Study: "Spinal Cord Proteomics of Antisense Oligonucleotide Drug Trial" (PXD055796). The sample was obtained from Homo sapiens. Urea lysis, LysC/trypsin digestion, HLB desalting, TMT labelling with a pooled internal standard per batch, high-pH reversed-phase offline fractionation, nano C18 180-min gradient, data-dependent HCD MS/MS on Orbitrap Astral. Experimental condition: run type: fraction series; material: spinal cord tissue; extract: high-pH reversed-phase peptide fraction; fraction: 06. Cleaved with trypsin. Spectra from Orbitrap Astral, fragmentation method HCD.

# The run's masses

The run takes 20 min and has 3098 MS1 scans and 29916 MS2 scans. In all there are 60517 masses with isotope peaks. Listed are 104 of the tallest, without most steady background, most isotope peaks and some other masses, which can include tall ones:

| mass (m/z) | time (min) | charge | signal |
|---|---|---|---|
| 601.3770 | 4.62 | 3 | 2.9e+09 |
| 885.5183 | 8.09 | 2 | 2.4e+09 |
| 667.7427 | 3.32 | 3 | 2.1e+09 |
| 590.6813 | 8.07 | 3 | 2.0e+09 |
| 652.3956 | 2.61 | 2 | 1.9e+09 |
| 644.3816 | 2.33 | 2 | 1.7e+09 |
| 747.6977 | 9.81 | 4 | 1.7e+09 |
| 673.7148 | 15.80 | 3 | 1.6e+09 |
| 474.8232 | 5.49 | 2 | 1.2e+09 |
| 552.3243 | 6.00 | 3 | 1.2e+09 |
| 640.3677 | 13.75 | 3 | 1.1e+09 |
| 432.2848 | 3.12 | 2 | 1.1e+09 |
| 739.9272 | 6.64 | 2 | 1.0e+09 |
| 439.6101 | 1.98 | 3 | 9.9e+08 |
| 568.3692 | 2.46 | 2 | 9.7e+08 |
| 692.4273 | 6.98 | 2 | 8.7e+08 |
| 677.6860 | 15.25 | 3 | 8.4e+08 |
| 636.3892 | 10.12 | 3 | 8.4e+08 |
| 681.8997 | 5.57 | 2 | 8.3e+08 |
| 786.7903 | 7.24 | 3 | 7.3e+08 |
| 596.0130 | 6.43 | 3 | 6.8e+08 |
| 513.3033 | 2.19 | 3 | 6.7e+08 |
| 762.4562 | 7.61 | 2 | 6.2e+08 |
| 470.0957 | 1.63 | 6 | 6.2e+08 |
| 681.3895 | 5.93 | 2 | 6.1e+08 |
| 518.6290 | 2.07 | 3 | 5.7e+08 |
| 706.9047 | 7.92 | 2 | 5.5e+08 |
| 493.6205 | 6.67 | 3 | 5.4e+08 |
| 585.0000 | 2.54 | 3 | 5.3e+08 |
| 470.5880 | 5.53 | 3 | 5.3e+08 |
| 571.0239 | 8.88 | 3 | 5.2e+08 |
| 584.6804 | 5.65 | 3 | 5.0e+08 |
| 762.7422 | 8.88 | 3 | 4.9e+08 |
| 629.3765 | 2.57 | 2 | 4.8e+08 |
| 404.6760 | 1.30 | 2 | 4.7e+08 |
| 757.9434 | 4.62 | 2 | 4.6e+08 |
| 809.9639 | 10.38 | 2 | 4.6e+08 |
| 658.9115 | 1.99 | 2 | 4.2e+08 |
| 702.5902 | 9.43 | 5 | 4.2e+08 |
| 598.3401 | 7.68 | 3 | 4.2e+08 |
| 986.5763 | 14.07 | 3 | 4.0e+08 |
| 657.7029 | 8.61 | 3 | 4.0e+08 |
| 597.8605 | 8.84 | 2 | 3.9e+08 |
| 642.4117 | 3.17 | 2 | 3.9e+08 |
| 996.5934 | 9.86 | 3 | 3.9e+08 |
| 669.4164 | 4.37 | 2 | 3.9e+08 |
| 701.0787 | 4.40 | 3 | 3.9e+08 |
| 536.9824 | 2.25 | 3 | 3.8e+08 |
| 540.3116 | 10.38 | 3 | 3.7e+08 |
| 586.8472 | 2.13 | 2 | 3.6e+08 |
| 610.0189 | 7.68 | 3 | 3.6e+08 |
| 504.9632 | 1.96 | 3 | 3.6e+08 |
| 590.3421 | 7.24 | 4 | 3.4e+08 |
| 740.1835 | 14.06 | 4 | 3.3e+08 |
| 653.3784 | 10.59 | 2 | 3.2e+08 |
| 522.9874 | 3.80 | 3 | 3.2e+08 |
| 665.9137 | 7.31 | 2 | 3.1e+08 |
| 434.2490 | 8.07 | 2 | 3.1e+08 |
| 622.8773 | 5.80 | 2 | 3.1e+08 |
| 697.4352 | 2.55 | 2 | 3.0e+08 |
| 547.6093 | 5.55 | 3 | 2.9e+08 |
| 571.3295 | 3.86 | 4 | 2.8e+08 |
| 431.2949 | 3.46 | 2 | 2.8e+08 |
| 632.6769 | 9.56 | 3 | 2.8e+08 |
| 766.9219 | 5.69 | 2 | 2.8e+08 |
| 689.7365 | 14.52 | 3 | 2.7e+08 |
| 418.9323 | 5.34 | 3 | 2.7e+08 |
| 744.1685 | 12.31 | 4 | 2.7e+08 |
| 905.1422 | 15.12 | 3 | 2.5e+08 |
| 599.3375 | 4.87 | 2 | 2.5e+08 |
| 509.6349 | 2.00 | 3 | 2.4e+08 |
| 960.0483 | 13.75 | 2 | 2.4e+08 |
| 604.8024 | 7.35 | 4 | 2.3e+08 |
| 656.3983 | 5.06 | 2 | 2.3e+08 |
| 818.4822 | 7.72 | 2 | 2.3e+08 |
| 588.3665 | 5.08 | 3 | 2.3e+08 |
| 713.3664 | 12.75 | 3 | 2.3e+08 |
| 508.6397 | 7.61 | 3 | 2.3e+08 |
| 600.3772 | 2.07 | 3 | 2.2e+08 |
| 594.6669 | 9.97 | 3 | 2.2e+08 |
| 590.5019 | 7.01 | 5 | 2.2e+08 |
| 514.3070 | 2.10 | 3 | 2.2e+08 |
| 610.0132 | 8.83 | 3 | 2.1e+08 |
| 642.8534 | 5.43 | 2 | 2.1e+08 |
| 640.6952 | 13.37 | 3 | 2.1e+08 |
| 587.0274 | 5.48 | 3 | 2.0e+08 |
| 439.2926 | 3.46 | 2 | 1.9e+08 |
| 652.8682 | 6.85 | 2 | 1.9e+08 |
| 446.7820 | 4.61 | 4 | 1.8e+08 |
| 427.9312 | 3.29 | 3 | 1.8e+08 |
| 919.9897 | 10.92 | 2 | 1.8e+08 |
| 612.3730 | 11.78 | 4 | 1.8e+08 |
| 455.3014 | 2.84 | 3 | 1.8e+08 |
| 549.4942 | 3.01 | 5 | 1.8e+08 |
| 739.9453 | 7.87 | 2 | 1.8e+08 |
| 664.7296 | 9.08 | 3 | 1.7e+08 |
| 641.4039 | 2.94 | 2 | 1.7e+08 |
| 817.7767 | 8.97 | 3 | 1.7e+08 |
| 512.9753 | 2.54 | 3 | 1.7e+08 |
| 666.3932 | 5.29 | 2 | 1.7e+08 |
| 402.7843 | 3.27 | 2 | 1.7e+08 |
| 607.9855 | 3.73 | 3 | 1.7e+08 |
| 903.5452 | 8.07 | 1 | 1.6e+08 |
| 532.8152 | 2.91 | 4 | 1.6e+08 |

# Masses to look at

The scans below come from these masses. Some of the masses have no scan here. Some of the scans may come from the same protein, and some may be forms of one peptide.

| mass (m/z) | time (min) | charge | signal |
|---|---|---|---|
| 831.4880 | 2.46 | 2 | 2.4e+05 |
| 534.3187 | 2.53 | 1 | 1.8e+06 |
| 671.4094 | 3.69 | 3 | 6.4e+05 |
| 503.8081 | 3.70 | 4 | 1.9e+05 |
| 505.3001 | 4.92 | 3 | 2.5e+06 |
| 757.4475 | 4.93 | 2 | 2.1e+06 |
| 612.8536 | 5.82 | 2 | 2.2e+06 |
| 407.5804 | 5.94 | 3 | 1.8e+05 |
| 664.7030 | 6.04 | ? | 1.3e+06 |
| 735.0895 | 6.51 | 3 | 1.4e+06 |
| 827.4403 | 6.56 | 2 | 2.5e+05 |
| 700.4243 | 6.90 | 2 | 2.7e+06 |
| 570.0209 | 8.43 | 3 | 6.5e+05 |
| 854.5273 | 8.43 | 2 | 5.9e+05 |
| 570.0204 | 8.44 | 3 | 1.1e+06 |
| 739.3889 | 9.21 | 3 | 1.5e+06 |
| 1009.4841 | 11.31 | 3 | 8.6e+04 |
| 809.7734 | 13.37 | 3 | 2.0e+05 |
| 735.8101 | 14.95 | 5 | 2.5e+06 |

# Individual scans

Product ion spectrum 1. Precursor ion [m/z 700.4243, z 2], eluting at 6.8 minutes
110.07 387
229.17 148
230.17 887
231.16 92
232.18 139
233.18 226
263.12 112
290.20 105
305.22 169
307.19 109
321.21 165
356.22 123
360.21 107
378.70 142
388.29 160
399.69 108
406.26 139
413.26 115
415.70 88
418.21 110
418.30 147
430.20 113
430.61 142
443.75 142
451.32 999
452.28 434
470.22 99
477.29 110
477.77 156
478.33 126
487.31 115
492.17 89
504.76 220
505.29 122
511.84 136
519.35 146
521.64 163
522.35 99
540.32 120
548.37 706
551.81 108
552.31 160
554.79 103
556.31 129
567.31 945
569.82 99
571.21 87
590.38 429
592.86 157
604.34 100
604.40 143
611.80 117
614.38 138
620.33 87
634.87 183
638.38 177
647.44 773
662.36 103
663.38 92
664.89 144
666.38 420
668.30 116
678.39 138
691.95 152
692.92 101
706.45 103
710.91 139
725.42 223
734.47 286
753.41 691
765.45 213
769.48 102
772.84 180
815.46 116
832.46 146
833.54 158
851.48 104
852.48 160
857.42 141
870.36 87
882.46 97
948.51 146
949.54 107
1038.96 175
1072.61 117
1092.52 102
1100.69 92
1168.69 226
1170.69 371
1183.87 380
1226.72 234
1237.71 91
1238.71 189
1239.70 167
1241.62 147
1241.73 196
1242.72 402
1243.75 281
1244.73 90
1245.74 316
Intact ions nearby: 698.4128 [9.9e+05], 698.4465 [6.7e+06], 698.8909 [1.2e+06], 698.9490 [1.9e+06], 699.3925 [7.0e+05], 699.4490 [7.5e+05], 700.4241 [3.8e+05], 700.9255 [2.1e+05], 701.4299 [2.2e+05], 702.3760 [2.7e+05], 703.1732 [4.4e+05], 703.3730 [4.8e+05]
Top hit: [+304.2071]-FDVSPVK[+304.2071] (confidence 90%)
Peak annotations:
ion	m/z
whole tag	305.22
y(1)	451.32
b(1)	452.28
b(2)	567.31
a(3)	638.38
y(3)	647.44
b(3)	666.38
a(4)	725.42
y(4)	734.47
b(4)	753.41
b(5)-H2O	832.46
y(5)	833.54
b(6)	949.54

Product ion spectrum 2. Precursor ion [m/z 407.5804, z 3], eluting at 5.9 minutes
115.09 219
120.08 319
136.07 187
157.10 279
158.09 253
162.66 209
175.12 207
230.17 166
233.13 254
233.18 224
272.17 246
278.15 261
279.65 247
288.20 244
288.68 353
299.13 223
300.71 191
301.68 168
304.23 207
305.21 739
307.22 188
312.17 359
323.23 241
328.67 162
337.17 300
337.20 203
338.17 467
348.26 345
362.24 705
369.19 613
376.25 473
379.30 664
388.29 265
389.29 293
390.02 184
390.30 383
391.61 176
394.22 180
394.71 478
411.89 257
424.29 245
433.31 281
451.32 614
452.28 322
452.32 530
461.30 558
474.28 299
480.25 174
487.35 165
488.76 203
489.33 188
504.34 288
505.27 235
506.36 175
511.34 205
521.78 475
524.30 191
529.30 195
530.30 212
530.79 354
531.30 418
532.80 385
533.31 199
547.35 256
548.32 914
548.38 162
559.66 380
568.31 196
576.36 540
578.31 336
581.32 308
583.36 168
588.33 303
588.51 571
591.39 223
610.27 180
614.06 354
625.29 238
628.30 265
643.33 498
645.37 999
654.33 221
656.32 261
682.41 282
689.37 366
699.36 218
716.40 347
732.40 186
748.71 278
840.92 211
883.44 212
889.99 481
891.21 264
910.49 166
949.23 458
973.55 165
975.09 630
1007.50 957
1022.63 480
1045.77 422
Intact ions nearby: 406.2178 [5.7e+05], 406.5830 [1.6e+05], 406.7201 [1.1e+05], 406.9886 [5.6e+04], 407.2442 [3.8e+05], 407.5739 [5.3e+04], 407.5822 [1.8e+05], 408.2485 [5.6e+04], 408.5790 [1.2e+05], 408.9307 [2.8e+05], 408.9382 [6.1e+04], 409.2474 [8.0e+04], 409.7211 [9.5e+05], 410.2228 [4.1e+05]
Top hit: [+304.2071]-AISPYLPR (confidence 98%)
Peak annotations:
ion	m/z
imm(Y)	136.07
y(1)-NH3	158.09
y(1)	175.12
y(2)	272.17
whole tag	305.21
a(1)	348.26
b(1)	376.25
b(2)	489.33
y(4)-NH3	531.30
y(4)	548.32
a(3)	548.38
b(3)	576.36
y(5)	645.37
y(6)	732.40

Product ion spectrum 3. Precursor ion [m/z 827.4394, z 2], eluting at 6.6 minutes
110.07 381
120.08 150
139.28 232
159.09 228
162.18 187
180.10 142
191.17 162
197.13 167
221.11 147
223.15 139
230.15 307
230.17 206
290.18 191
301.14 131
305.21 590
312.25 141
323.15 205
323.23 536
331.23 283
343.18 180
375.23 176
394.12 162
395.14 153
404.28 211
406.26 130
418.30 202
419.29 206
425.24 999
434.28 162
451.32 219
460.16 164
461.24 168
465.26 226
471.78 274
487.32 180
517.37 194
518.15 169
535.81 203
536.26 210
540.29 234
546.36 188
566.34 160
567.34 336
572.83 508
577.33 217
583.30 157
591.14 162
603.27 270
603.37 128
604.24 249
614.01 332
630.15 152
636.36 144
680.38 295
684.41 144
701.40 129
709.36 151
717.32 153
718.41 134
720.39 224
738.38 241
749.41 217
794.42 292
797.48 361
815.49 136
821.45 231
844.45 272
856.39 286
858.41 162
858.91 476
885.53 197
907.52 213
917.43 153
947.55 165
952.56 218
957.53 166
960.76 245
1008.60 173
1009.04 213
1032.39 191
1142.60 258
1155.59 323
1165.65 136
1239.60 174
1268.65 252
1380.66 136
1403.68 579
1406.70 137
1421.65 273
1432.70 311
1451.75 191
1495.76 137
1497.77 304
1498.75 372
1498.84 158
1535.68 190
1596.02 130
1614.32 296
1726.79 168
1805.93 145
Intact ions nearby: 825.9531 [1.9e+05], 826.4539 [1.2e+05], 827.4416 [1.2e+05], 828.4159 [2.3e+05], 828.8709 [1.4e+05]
Top hit: unknown

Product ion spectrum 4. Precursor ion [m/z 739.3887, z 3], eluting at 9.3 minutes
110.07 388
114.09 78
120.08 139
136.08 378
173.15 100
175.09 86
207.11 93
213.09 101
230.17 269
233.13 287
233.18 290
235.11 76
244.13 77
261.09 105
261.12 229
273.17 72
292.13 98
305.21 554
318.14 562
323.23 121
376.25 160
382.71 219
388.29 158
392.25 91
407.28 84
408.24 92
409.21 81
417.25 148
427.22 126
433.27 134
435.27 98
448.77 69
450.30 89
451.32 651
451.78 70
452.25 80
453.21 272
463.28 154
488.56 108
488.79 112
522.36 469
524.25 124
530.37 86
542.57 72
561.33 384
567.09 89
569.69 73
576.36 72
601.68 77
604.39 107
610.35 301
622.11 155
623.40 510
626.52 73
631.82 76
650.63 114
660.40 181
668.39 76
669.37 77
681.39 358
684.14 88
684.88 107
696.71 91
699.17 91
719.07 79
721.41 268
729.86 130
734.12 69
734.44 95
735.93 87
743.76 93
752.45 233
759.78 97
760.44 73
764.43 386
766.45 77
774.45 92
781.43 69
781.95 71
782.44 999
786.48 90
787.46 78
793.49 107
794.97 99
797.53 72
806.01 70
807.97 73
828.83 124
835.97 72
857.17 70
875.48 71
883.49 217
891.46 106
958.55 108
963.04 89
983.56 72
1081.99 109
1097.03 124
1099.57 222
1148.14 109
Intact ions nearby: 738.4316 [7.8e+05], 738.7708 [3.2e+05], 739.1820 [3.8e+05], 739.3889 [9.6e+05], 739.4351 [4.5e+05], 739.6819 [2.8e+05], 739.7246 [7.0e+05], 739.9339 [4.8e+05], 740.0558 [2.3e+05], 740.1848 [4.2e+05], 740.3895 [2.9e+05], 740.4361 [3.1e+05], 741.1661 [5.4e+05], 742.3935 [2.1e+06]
Top hit: [+304.2071]-ASFATPYGYAMETAK[+304.2071] (confidence 99%)
Peak annotations:
ion	m/z
imm(F)	120.08
imm(Y)	136.08
int(GYA)	292.13
whole tag	305.21
int(PYG)	318.14
b(1)	376.25
y(1)	451.32
b(2)	463.28
y(2)	522.36
b(3)	610.35
y(3)	623.40
b(4)	681.39
y(4)-H2O	734.44
y(4)	752.45
b(5)-H2O	764.43
b(5)	782.44
y(5)	883.49
b(8)	1099.57

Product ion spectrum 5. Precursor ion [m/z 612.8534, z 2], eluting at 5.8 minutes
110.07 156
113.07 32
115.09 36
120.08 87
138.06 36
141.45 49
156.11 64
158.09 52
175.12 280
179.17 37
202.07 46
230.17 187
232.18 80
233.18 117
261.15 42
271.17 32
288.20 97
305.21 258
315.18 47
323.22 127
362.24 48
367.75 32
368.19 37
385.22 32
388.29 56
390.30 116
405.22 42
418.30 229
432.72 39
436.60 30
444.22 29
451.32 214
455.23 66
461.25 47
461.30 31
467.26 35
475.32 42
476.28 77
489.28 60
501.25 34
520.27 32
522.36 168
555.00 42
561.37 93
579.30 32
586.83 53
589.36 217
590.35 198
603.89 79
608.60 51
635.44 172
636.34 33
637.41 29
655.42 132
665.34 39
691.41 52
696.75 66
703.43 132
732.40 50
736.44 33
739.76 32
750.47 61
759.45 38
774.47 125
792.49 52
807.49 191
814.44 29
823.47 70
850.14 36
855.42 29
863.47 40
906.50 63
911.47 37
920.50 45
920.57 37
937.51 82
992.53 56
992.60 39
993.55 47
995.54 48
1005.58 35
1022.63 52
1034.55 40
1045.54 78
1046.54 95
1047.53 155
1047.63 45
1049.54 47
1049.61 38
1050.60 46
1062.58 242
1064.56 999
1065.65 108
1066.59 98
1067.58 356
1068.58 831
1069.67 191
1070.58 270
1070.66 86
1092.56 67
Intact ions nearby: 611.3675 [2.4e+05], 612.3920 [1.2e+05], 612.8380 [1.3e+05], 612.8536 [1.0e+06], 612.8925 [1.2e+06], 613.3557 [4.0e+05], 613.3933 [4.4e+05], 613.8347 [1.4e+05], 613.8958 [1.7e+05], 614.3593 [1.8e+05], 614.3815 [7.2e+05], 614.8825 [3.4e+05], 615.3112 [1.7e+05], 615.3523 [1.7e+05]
Top hit: [+304.2071]-GGGIFSNLR (confidence 90%)
Peak annotations:
ion	m/z
imm(F)	120.08
y(1)-NH3	158.09
y(1)	175.12
y(2)-NH3	271.17
y(2)	288.20
whole tag	305.21
b(1)	362.24
y(3)-NH3	385.22
b(3)	476.28
y(4)	489.28
a(4)	561.37
b(4)	589.36
y(5)	636.34
y(6)-NH3	732.40
b(5)	736.44
b(6)	823.47
y(8)	863.47
b(7)-NH3	920.50
b(7)	937.51
b(8)	1050.60

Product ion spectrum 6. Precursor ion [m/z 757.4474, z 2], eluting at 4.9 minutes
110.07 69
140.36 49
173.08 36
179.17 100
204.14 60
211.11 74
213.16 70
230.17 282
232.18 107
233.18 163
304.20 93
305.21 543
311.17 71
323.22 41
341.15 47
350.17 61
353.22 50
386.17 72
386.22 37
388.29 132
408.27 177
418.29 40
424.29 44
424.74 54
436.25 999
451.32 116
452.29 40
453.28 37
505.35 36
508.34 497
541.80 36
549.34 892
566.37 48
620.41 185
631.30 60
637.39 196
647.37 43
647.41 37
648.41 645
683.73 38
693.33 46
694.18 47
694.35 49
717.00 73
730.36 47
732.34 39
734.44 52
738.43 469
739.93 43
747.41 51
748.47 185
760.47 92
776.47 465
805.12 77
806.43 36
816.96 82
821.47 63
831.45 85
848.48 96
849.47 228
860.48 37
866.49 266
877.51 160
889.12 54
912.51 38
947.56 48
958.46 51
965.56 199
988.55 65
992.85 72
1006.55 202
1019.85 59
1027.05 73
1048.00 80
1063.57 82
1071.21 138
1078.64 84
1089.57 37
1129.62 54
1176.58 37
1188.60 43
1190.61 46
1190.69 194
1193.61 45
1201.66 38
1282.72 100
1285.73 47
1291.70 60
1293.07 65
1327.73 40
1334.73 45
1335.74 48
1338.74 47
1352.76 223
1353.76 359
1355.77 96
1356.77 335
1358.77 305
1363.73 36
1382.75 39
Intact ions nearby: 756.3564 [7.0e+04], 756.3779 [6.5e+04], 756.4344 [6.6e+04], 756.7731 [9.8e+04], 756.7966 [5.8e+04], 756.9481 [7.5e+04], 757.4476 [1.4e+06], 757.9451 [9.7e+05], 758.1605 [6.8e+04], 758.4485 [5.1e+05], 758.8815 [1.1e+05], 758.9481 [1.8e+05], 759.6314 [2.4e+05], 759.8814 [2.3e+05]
Top hit: [+304.2071]-MLVQTEGK[+304.2071] (confidence 99%)
Peak annotations:
ion	m/z
int(LV)	213.16
whole tag	305.21
a(1)	408.27
y(5)-H2O^2	424.74
b(1)	436.25
y(1)	451.32
y(2)	508.34
b(2)	549.34
a(3)	620.41
y(3)	637.39
b(3)	648.41
y(4)	738.43
a(4)	748.47
b(4)	776.47
y(5)-H2O	848.48
y(5)-NH3	849.47
b(5)-NH3	860.48
y(5)	866.49
b(5)	877.51
y(6)-H2O	947.56
y(6)	965.56
b(6)-H2O	988.55
b(6)	1006.55
b(7)	1063.57
y(7)	1078.64

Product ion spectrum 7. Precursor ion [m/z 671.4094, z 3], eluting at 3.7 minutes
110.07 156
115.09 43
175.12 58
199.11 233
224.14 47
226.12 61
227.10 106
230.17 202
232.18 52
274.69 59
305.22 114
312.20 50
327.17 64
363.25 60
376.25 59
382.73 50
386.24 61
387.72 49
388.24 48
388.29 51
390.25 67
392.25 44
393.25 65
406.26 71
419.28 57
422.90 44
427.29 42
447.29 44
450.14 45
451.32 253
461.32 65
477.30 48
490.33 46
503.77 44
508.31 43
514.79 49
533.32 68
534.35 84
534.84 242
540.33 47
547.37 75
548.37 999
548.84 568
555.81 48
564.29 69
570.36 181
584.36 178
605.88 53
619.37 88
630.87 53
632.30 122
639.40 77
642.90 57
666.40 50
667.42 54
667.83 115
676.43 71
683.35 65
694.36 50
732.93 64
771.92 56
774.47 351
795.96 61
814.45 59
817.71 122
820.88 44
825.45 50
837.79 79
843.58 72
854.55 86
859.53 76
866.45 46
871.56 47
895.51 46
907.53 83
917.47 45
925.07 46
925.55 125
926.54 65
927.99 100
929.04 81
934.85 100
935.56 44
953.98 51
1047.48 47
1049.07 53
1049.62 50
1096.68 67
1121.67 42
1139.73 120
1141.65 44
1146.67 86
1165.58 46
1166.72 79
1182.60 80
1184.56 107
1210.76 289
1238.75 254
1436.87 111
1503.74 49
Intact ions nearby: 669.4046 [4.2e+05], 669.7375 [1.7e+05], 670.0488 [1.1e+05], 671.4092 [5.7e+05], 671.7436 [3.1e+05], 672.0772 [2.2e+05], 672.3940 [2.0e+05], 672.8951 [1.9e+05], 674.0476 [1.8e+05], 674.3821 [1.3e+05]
Top hit: [+304.2071]-RPLVTPQAAPEPK[+304.2071] (confidence 99%)
Peak annotations:
ion	m/z
y(2)^2	274.69
whole tag	305.22
int(TPQ)	327.17
y(1)	451.32
b(1)	461.32
int(PLVTP)	508.31
b(7)-NH3^2	540.33
y(2)	548.37
b(7)^2	548.84
b(8)^2	584.36
b(11)^2	732.93
y(4)	774.47
b(5)-NH3	854.55
b(5)	871.56
b(7)	1096.68
y(8)	1141.65
a(9)	1210.76
b(9)	1238.75

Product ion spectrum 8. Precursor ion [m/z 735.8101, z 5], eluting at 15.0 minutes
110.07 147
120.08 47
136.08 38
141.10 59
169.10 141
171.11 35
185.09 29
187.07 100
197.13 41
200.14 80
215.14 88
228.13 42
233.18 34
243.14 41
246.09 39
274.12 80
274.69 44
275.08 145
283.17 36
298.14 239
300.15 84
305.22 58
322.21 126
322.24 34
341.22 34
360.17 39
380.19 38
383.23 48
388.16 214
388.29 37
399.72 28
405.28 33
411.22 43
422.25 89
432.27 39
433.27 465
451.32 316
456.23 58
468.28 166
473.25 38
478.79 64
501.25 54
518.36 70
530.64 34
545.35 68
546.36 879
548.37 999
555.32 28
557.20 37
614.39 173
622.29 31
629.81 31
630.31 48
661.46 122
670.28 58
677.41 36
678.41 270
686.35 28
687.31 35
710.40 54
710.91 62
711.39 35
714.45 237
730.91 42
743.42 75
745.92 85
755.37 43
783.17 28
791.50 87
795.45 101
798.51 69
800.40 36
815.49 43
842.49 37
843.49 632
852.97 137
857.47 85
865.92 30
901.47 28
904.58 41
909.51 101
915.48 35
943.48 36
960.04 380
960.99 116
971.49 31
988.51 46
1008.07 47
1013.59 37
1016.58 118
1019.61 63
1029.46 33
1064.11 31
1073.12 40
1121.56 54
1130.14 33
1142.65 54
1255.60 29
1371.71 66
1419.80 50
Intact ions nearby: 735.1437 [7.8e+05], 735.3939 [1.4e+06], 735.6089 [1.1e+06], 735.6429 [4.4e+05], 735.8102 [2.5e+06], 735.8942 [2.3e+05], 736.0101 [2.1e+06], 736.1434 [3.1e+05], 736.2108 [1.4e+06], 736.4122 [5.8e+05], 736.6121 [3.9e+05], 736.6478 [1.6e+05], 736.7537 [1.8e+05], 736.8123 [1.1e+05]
Top hit: [+304.2071]-QLPAEIGELC[+57.0215]NLITLDVAHNQLEHLPK[+304.2071] picked at isotope +1 (confidence 99%)
Peak annotations:
ion	m/z
imm(H)	110.07
int(PA-CO)	141.10
int(PA)	169.10
int(IG)	171.11
int(GE)	187.07
int(IT-H2O)	197.13
int(NL-CO)	200.14
int(IT)	215.14
int(NL)	228.13
int(EI)	243.14
int(LC[+57.0215])	274.12
y(2)^2	274.69
int(C[+57.0215]N)	275.08
int(PAE)	298.14
int(EIG)	300.15
whole tag	305.22
int(NLI)	341.22
int(LEH)	380.19
int(LC[+57.0215]N)	388.16
a(1)	405.28
int(LPAE)	411.22
b(1)	433.27
y(1)	451.32
int(LC[+57.0215]NL)	501.25
a(2)	518.36
y(11)^3	530.64
b(2)	546.36
y(2)	548.37
y(3)	661.46
y(9)^2	710.40
y(9)^2 iso1	710.91
b(4)	714.45
y(10)^2	745.92
y(11)^2	795.45
y(4)	798.51
a(5)	815.49
b(5)	843.49
y(12)^2	852.97
y(13)^2	909.51
y(14)^2	960.04
y(15)-NH3^2	1008.07
b(7)	1013.59
y(15)^2	1016.58
y(16)-H2O^2	1064.11
y(16)^2	1073.12
y(17)^2	1130.14
b(8)	1142.65
y(9)	1419.80

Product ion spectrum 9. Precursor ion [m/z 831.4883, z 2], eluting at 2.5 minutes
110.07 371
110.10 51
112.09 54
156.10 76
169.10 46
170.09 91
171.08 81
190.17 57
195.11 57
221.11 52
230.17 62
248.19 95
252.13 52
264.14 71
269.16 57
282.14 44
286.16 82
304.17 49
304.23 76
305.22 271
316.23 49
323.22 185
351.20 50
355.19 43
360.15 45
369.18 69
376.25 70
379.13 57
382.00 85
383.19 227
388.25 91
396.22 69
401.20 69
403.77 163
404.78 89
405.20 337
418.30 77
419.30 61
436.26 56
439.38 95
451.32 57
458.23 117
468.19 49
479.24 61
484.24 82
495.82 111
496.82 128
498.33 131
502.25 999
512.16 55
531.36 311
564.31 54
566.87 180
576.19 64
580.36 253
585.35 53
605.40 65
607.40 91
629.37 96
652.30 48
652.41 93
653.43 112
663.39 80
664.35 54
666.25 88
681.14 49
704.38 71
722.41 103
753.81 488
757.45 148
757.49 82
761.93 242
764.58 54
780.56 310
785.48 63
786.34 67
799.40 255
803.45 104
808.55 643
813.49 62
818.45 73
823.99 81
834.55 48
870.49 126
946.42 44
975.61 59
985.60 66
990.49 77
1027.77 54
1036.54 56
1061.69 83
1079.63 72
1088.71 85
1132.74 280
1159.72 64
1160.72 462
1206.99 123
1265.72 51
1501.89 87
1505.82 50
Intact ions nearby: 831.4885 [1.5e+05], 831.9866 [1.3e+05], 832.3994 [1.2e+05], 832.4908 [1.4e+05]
Top hit: [+304.2071]-AK[+304.2071]PSPAPPSTT (confidence 99%)
Peak annotations:
ion	m/z
y(2)	221.11
int(PSP-H2O)	264.14
int(PSP)	282.14
b(1)	376.25
int(PPST)	383.19
y(4)	405.20
y(5)-H2O	484.24
y(5)	502.25
a(2)	780.56
b(2)	808.55
b(4)-NH3	975.61
b(6)	1160.72

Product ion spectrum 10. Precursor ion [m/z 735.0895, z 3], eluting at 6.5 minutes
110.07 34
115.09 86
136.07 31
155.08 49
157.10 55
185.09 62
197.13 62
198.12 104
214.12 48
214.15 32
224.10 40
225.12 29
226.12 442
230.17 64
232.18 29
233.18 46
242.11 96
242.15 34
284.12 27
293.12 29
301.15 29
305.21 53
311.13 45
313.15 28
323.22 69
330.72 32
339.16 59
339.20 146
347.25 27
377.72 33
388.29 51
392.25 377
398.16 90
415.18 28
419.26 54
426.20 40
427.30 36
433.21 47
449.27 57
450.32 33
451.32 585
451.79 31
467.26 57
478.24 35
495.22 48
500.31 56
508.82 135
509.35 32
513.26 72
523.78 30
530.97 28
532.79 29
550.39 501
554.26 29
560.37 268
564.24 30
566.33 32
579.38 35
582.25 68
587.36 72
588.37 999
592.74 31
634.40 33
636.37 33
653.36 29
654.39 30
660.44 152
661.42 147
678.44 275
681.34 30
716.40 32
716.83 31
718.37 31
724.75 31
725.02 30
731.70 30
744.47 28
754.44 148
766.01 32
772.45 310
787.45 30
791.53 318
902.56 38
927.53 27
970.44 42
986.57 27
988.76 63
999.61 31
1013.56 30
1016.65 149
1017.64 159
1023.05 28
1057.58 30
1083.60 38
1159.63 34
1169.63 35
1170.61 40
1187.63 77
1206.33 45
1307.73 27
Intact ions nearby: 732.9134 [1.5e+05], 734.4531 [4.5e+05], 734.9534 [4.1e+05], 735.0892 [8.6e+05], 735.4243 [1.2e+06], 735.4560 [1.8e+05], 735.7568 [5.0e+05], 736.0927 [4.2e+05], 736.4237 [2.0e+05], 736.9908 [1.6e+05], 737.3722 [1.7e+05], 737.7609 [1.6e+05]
Top hit: [+304.2071]-SPVPSPGSSSPQLQVK[+304.2071] (confidence 99%)
Peak annotations:
ion	m/z
int(PG)	155.08
int(PS-CO)	157.10
int(PS)	185.09
int(PV)	197.13
int(PQ-CO)	198.12
int(QL-CO)	214.15
int(SPG-H2O)	224.10
int(PQ)	226.12
int(SPG)	242.11
int(QL)	242.15
whole tag	305.21
int(SPQ)	313.15
int(PSPG)	339.16
int(PQL)	339.20
b(1)	392.25
int(PSPGS)	426.20
y(1)	451.32
int(PQLQ)	467.26
y(6)-NH3^2	500.31
y(6)^2	508.82
y(2)	550.39
a(3)	560.37
int(PQLQV)	566.33
b(3)	588.37
y(3)-H2O	660.44
y(3)-NH3	661.42
y(3)	678.44
y(11)^2	716.40
b(5)-H2O	754.44
b(5)	772.45
y(4)	791.53
y(5)-NH3	902.56
y(6)-NH3	999.61
b(8)	1013.56
y(6)	1016.65
a(10)	1159.63
b(10)	1187.63

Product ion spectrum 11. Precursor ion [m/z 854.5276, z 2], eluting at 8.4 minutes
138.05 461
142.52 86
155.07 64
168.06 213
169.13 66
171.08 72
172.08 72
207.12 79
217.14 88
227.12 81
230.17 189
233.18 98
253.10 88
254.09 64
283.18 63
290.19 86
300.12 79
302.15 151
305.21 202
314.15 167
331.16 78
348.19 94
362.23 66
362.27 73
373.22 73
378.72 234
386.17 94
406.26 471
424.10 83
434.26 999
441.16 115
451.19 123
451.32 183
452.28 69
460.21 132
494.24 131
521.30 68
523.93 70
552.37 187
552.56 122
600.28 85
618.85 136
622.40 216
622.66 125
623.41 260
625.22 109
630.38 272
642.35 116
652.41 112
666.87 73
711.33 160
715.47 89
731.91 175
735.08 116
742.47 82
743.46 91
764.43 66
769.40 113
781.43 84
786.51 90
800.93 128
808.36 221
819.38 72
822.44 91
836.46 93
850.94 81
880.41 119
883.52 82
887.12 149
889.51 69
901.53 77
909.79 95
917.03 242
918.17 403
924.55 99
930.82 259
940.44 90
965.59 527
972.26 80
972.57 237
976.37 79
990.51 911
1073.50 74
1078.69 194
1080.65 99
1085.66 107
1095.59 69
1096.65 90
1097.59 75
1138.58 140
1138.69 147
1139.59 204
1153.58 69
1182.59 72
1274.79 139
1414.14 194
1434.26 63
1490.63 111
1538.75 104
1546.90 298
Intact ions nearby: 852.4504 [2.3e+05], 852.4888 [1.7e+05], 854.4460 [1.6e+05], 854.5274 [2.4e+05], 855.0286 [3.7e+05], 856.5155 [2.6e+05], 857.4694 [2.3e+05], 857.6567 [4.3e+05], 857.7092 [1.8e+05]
Top hit: [+304.2071]-EPVLSAAIATK[+304.2071] (confidence 99%)
Peak annotations:
ion	m/z
whole tag	305.21
a(1)	406.26
b(1)	434.26
y(1)	451.32
y(2)	552.37
y(3)	623.41
b(3)	630.38
a(4)	715.47
b(4)	743.46
b(6)-H2O	883.52
b(6)	901.53
y(7)	965.59
b(7)	972.57
y(8)	1078.69
b(8)	1085.66
b(9)-H2O	1138.69
y(10)	1274.79

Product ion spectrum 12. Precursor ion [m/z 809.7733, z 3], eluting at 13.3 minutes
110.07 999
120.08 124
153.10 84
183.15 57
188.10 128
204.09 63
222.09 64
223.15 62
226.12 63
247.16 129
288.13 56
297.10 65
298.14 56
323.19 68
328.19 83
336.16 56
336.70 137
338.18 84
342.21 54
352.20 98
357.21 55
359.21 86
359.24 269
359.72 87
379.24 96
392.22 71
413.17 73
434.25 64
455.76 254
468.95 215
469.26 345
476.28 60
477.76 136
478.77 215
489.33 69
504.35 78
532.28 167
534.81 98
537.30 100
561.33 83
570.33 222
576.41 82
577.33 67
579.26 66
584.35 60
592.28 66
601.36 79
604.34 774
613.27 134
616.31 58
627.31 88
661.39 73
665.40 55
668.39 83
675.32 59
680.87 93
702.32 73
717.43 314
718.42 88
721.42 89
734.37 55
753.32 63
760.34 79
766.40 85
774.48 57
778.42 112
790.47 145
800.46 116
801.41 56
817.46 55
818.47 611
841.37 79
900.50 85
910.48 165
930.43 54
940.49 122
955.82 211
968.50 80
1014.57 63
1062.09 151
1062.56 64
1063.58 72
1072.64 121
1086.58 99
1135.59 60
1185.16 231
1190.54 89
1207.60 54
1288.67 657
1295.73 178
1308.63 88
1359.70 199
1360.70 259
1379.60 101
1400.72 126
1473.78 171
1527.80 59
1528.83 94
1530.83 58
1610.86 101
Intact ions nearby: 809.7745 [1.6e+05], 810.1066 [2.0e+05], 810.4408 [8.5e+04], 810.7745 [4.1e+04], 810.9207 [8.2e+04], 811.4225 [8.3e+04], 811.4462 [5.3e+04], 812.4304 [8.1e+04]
Top hit: [+304.2071]-GNQLTHLAPEAFWGLEALR (confidence 99%)
Peak annotations:
ion	m/z
imm(H)	110.07
imm(F)	120.08
int(APE)	298.14
y(3)-NH3	342.21
int(LTH)	352.20
y(3)	359.24
b(6)-H2O^2	469.26
b(2)	476.28
b(7)^2	534.81
b(8)-H2O^2	561.33
b(8)^2	570.33
y(5)-NH3	584.35
y(5)	601.36
b(3)	604.34
b(4)	717.43
a(5)	790.47
b(5)-H2O	800.46
b(5)	818.47
y(9)	1062.56
y(11)	1288.67
y(12)	1359.70
y(12) iso1	1360.70

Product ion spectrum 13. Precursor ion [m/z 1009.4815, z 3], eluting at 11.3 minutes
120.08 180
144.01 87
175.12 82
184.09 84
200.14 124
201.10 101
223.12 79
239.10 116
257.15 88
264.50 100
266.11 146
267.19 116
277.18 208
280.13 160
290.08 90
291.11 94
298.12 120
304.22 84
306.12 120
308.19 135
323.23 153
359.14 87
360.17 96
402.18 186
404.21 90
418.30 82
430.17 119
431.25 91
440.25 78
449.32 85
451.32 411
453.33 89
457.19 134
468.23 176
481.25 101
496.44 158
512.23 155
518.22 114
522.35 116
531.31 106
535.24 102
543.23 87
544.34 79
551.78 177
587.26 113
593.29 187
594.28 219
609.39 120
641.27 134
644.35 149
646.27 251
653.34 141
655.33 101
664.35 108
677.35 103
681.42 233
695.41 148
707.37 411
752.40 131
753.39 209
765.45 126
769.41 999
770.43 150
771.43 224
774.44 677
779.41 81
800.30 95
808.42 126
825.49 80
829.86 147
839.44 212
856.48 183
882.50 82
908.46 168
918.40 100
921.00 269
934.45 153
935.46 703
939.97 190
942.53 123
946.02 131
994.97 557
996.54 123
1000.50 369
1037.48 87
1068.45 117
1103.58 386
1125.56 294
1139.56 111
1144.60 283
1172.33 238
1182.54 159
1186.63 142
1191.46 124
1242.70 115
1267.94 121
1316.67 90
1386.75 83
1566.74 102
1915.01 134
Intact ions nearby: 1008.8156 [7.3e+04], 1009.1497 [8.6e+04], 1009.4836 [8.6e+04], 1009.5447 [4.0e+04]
Top hit: [+304.2071]-EC[+57.0215]LPMPSMNSAAQFC[+57.0215]NIC[+57.0215]SAK[+304.2071] picked at isotope +2 (confidence 75%); else [+304.2071]-EC[+57.0215]LPMPSMN[+0.9840]SAAQFC[+57.0215]NIC[+57.0215]SAK[+304.2071] picked at isotope +1 (confidence 10%)
Peak annotations (top candidate):
ion	m/z
imm(F)	120.08
int(PSMN)	430.17
y(1)	451.32
y(2)	522.35
b(2)	594.28
y(3)	609.39
b(3)	707.37
y(4)	769.41
y(5)	882.50
b(5)	935.46
y(6)	996.54
y(7)-NH3	1139.56

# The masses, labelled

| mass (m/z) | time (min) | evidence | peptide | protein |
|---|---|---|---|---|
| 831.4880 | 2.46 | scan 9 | [+304.2071]-AK[+304.2071]PSPAPPSTT | PEX19 |
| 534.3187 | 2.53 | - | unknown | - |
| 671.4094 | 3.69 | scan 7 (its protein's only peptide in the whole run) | [+304.2071]-RPLVTPQAAPEPK[+304.2071] | ZHX2 (rests on one peptide) |
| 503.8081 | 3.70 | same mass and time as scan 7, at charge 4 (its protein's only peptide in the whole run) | [+304.2071]-RPLVTPQAAPEPK[+304.2071] | ZHX2 (rests on one peptide) |
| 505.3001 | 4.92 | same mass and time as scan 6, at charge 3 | [+304.2071]-MLVQTEGK[+304.2071] | ASMTL |
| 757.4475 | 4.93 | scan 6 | [+304.2071]-MLVQTEGK[+304.2071] | ASMTL |
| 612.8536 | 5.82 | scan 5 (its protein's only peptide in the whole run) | [+304.2071]-GGGIFSNLR | CD177 (rests on one peptide) |
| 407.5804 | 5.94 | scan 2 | [+304.2071]-AISPYLPR | VPS41 |
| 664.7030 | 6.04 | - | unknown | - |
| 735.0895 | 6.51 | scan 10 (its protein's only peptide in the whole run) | [+304.2071]-SPVPSPGSSSPQLQVK[+304.2071] | MICALL1 (rests on one peptide) |
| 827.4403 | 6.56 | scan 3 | unknown | - |
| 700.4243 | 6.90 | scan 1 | [+304.2071]-FDVSPVK[+304.2071] | VPS41 |
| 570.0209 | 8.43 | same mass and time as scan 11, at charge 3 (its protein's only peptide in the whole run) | [+304.2071]-EPVLSAAIATK[+304.2071] | CHKB (rests on one peptide) |
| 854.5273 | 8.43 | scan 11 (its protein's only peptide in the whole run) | [+304.2071]-EPVLSAAIATK[+304.2071] | CHKB (rests on one peptide) |
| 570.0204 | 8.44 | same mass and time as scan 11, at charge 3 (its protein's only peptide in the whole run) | [+304.2071]-EPVLSAAIATK[+304.2071] | CHKB (rests on one peptide) |
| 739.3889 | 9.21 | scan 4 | [+304.2071]-ASFATPYGYAMETAK[+304.2071] | ASMTL |
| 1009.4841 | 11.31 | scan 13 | [+304.2071]-EC[+57.0215]LPMPSMNSAAQFC[+57.0215]NIC[+57.0215]SAK[+304.2071] picked at isotope +2 (uncertain) | VPS41 |
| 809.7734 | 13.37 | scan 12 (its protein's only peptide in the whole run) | [+304.2071]-GNQLTHLAPEAFWGLEALR | TRIL (rests on one peptide) |
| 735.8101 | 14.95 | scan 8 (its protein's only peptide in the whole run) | [+304.2071]-QLPAEIGELC[+57.0215]NLITLDVAHNQLEHLPK[+304.2071] picked at isotope +1 | SHOC2 (rests on one peptide) |

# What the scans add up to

- Scans 1, 2 and 13: 3 peptides of Vacuolar protein sorting-associated protein 41 homolog (VPS41, P49754). These scans cover residues 80-86, 444-451 and 821-841 of its 854 residues.
- Scans 4 and 6: 2 peptides of Probable bifunctional dTTP/UTP pyrophosphatase/methyltransferase protein (ASMTL, O95671). These scans cover residues 49-63 and 576-583 of its 621 residues.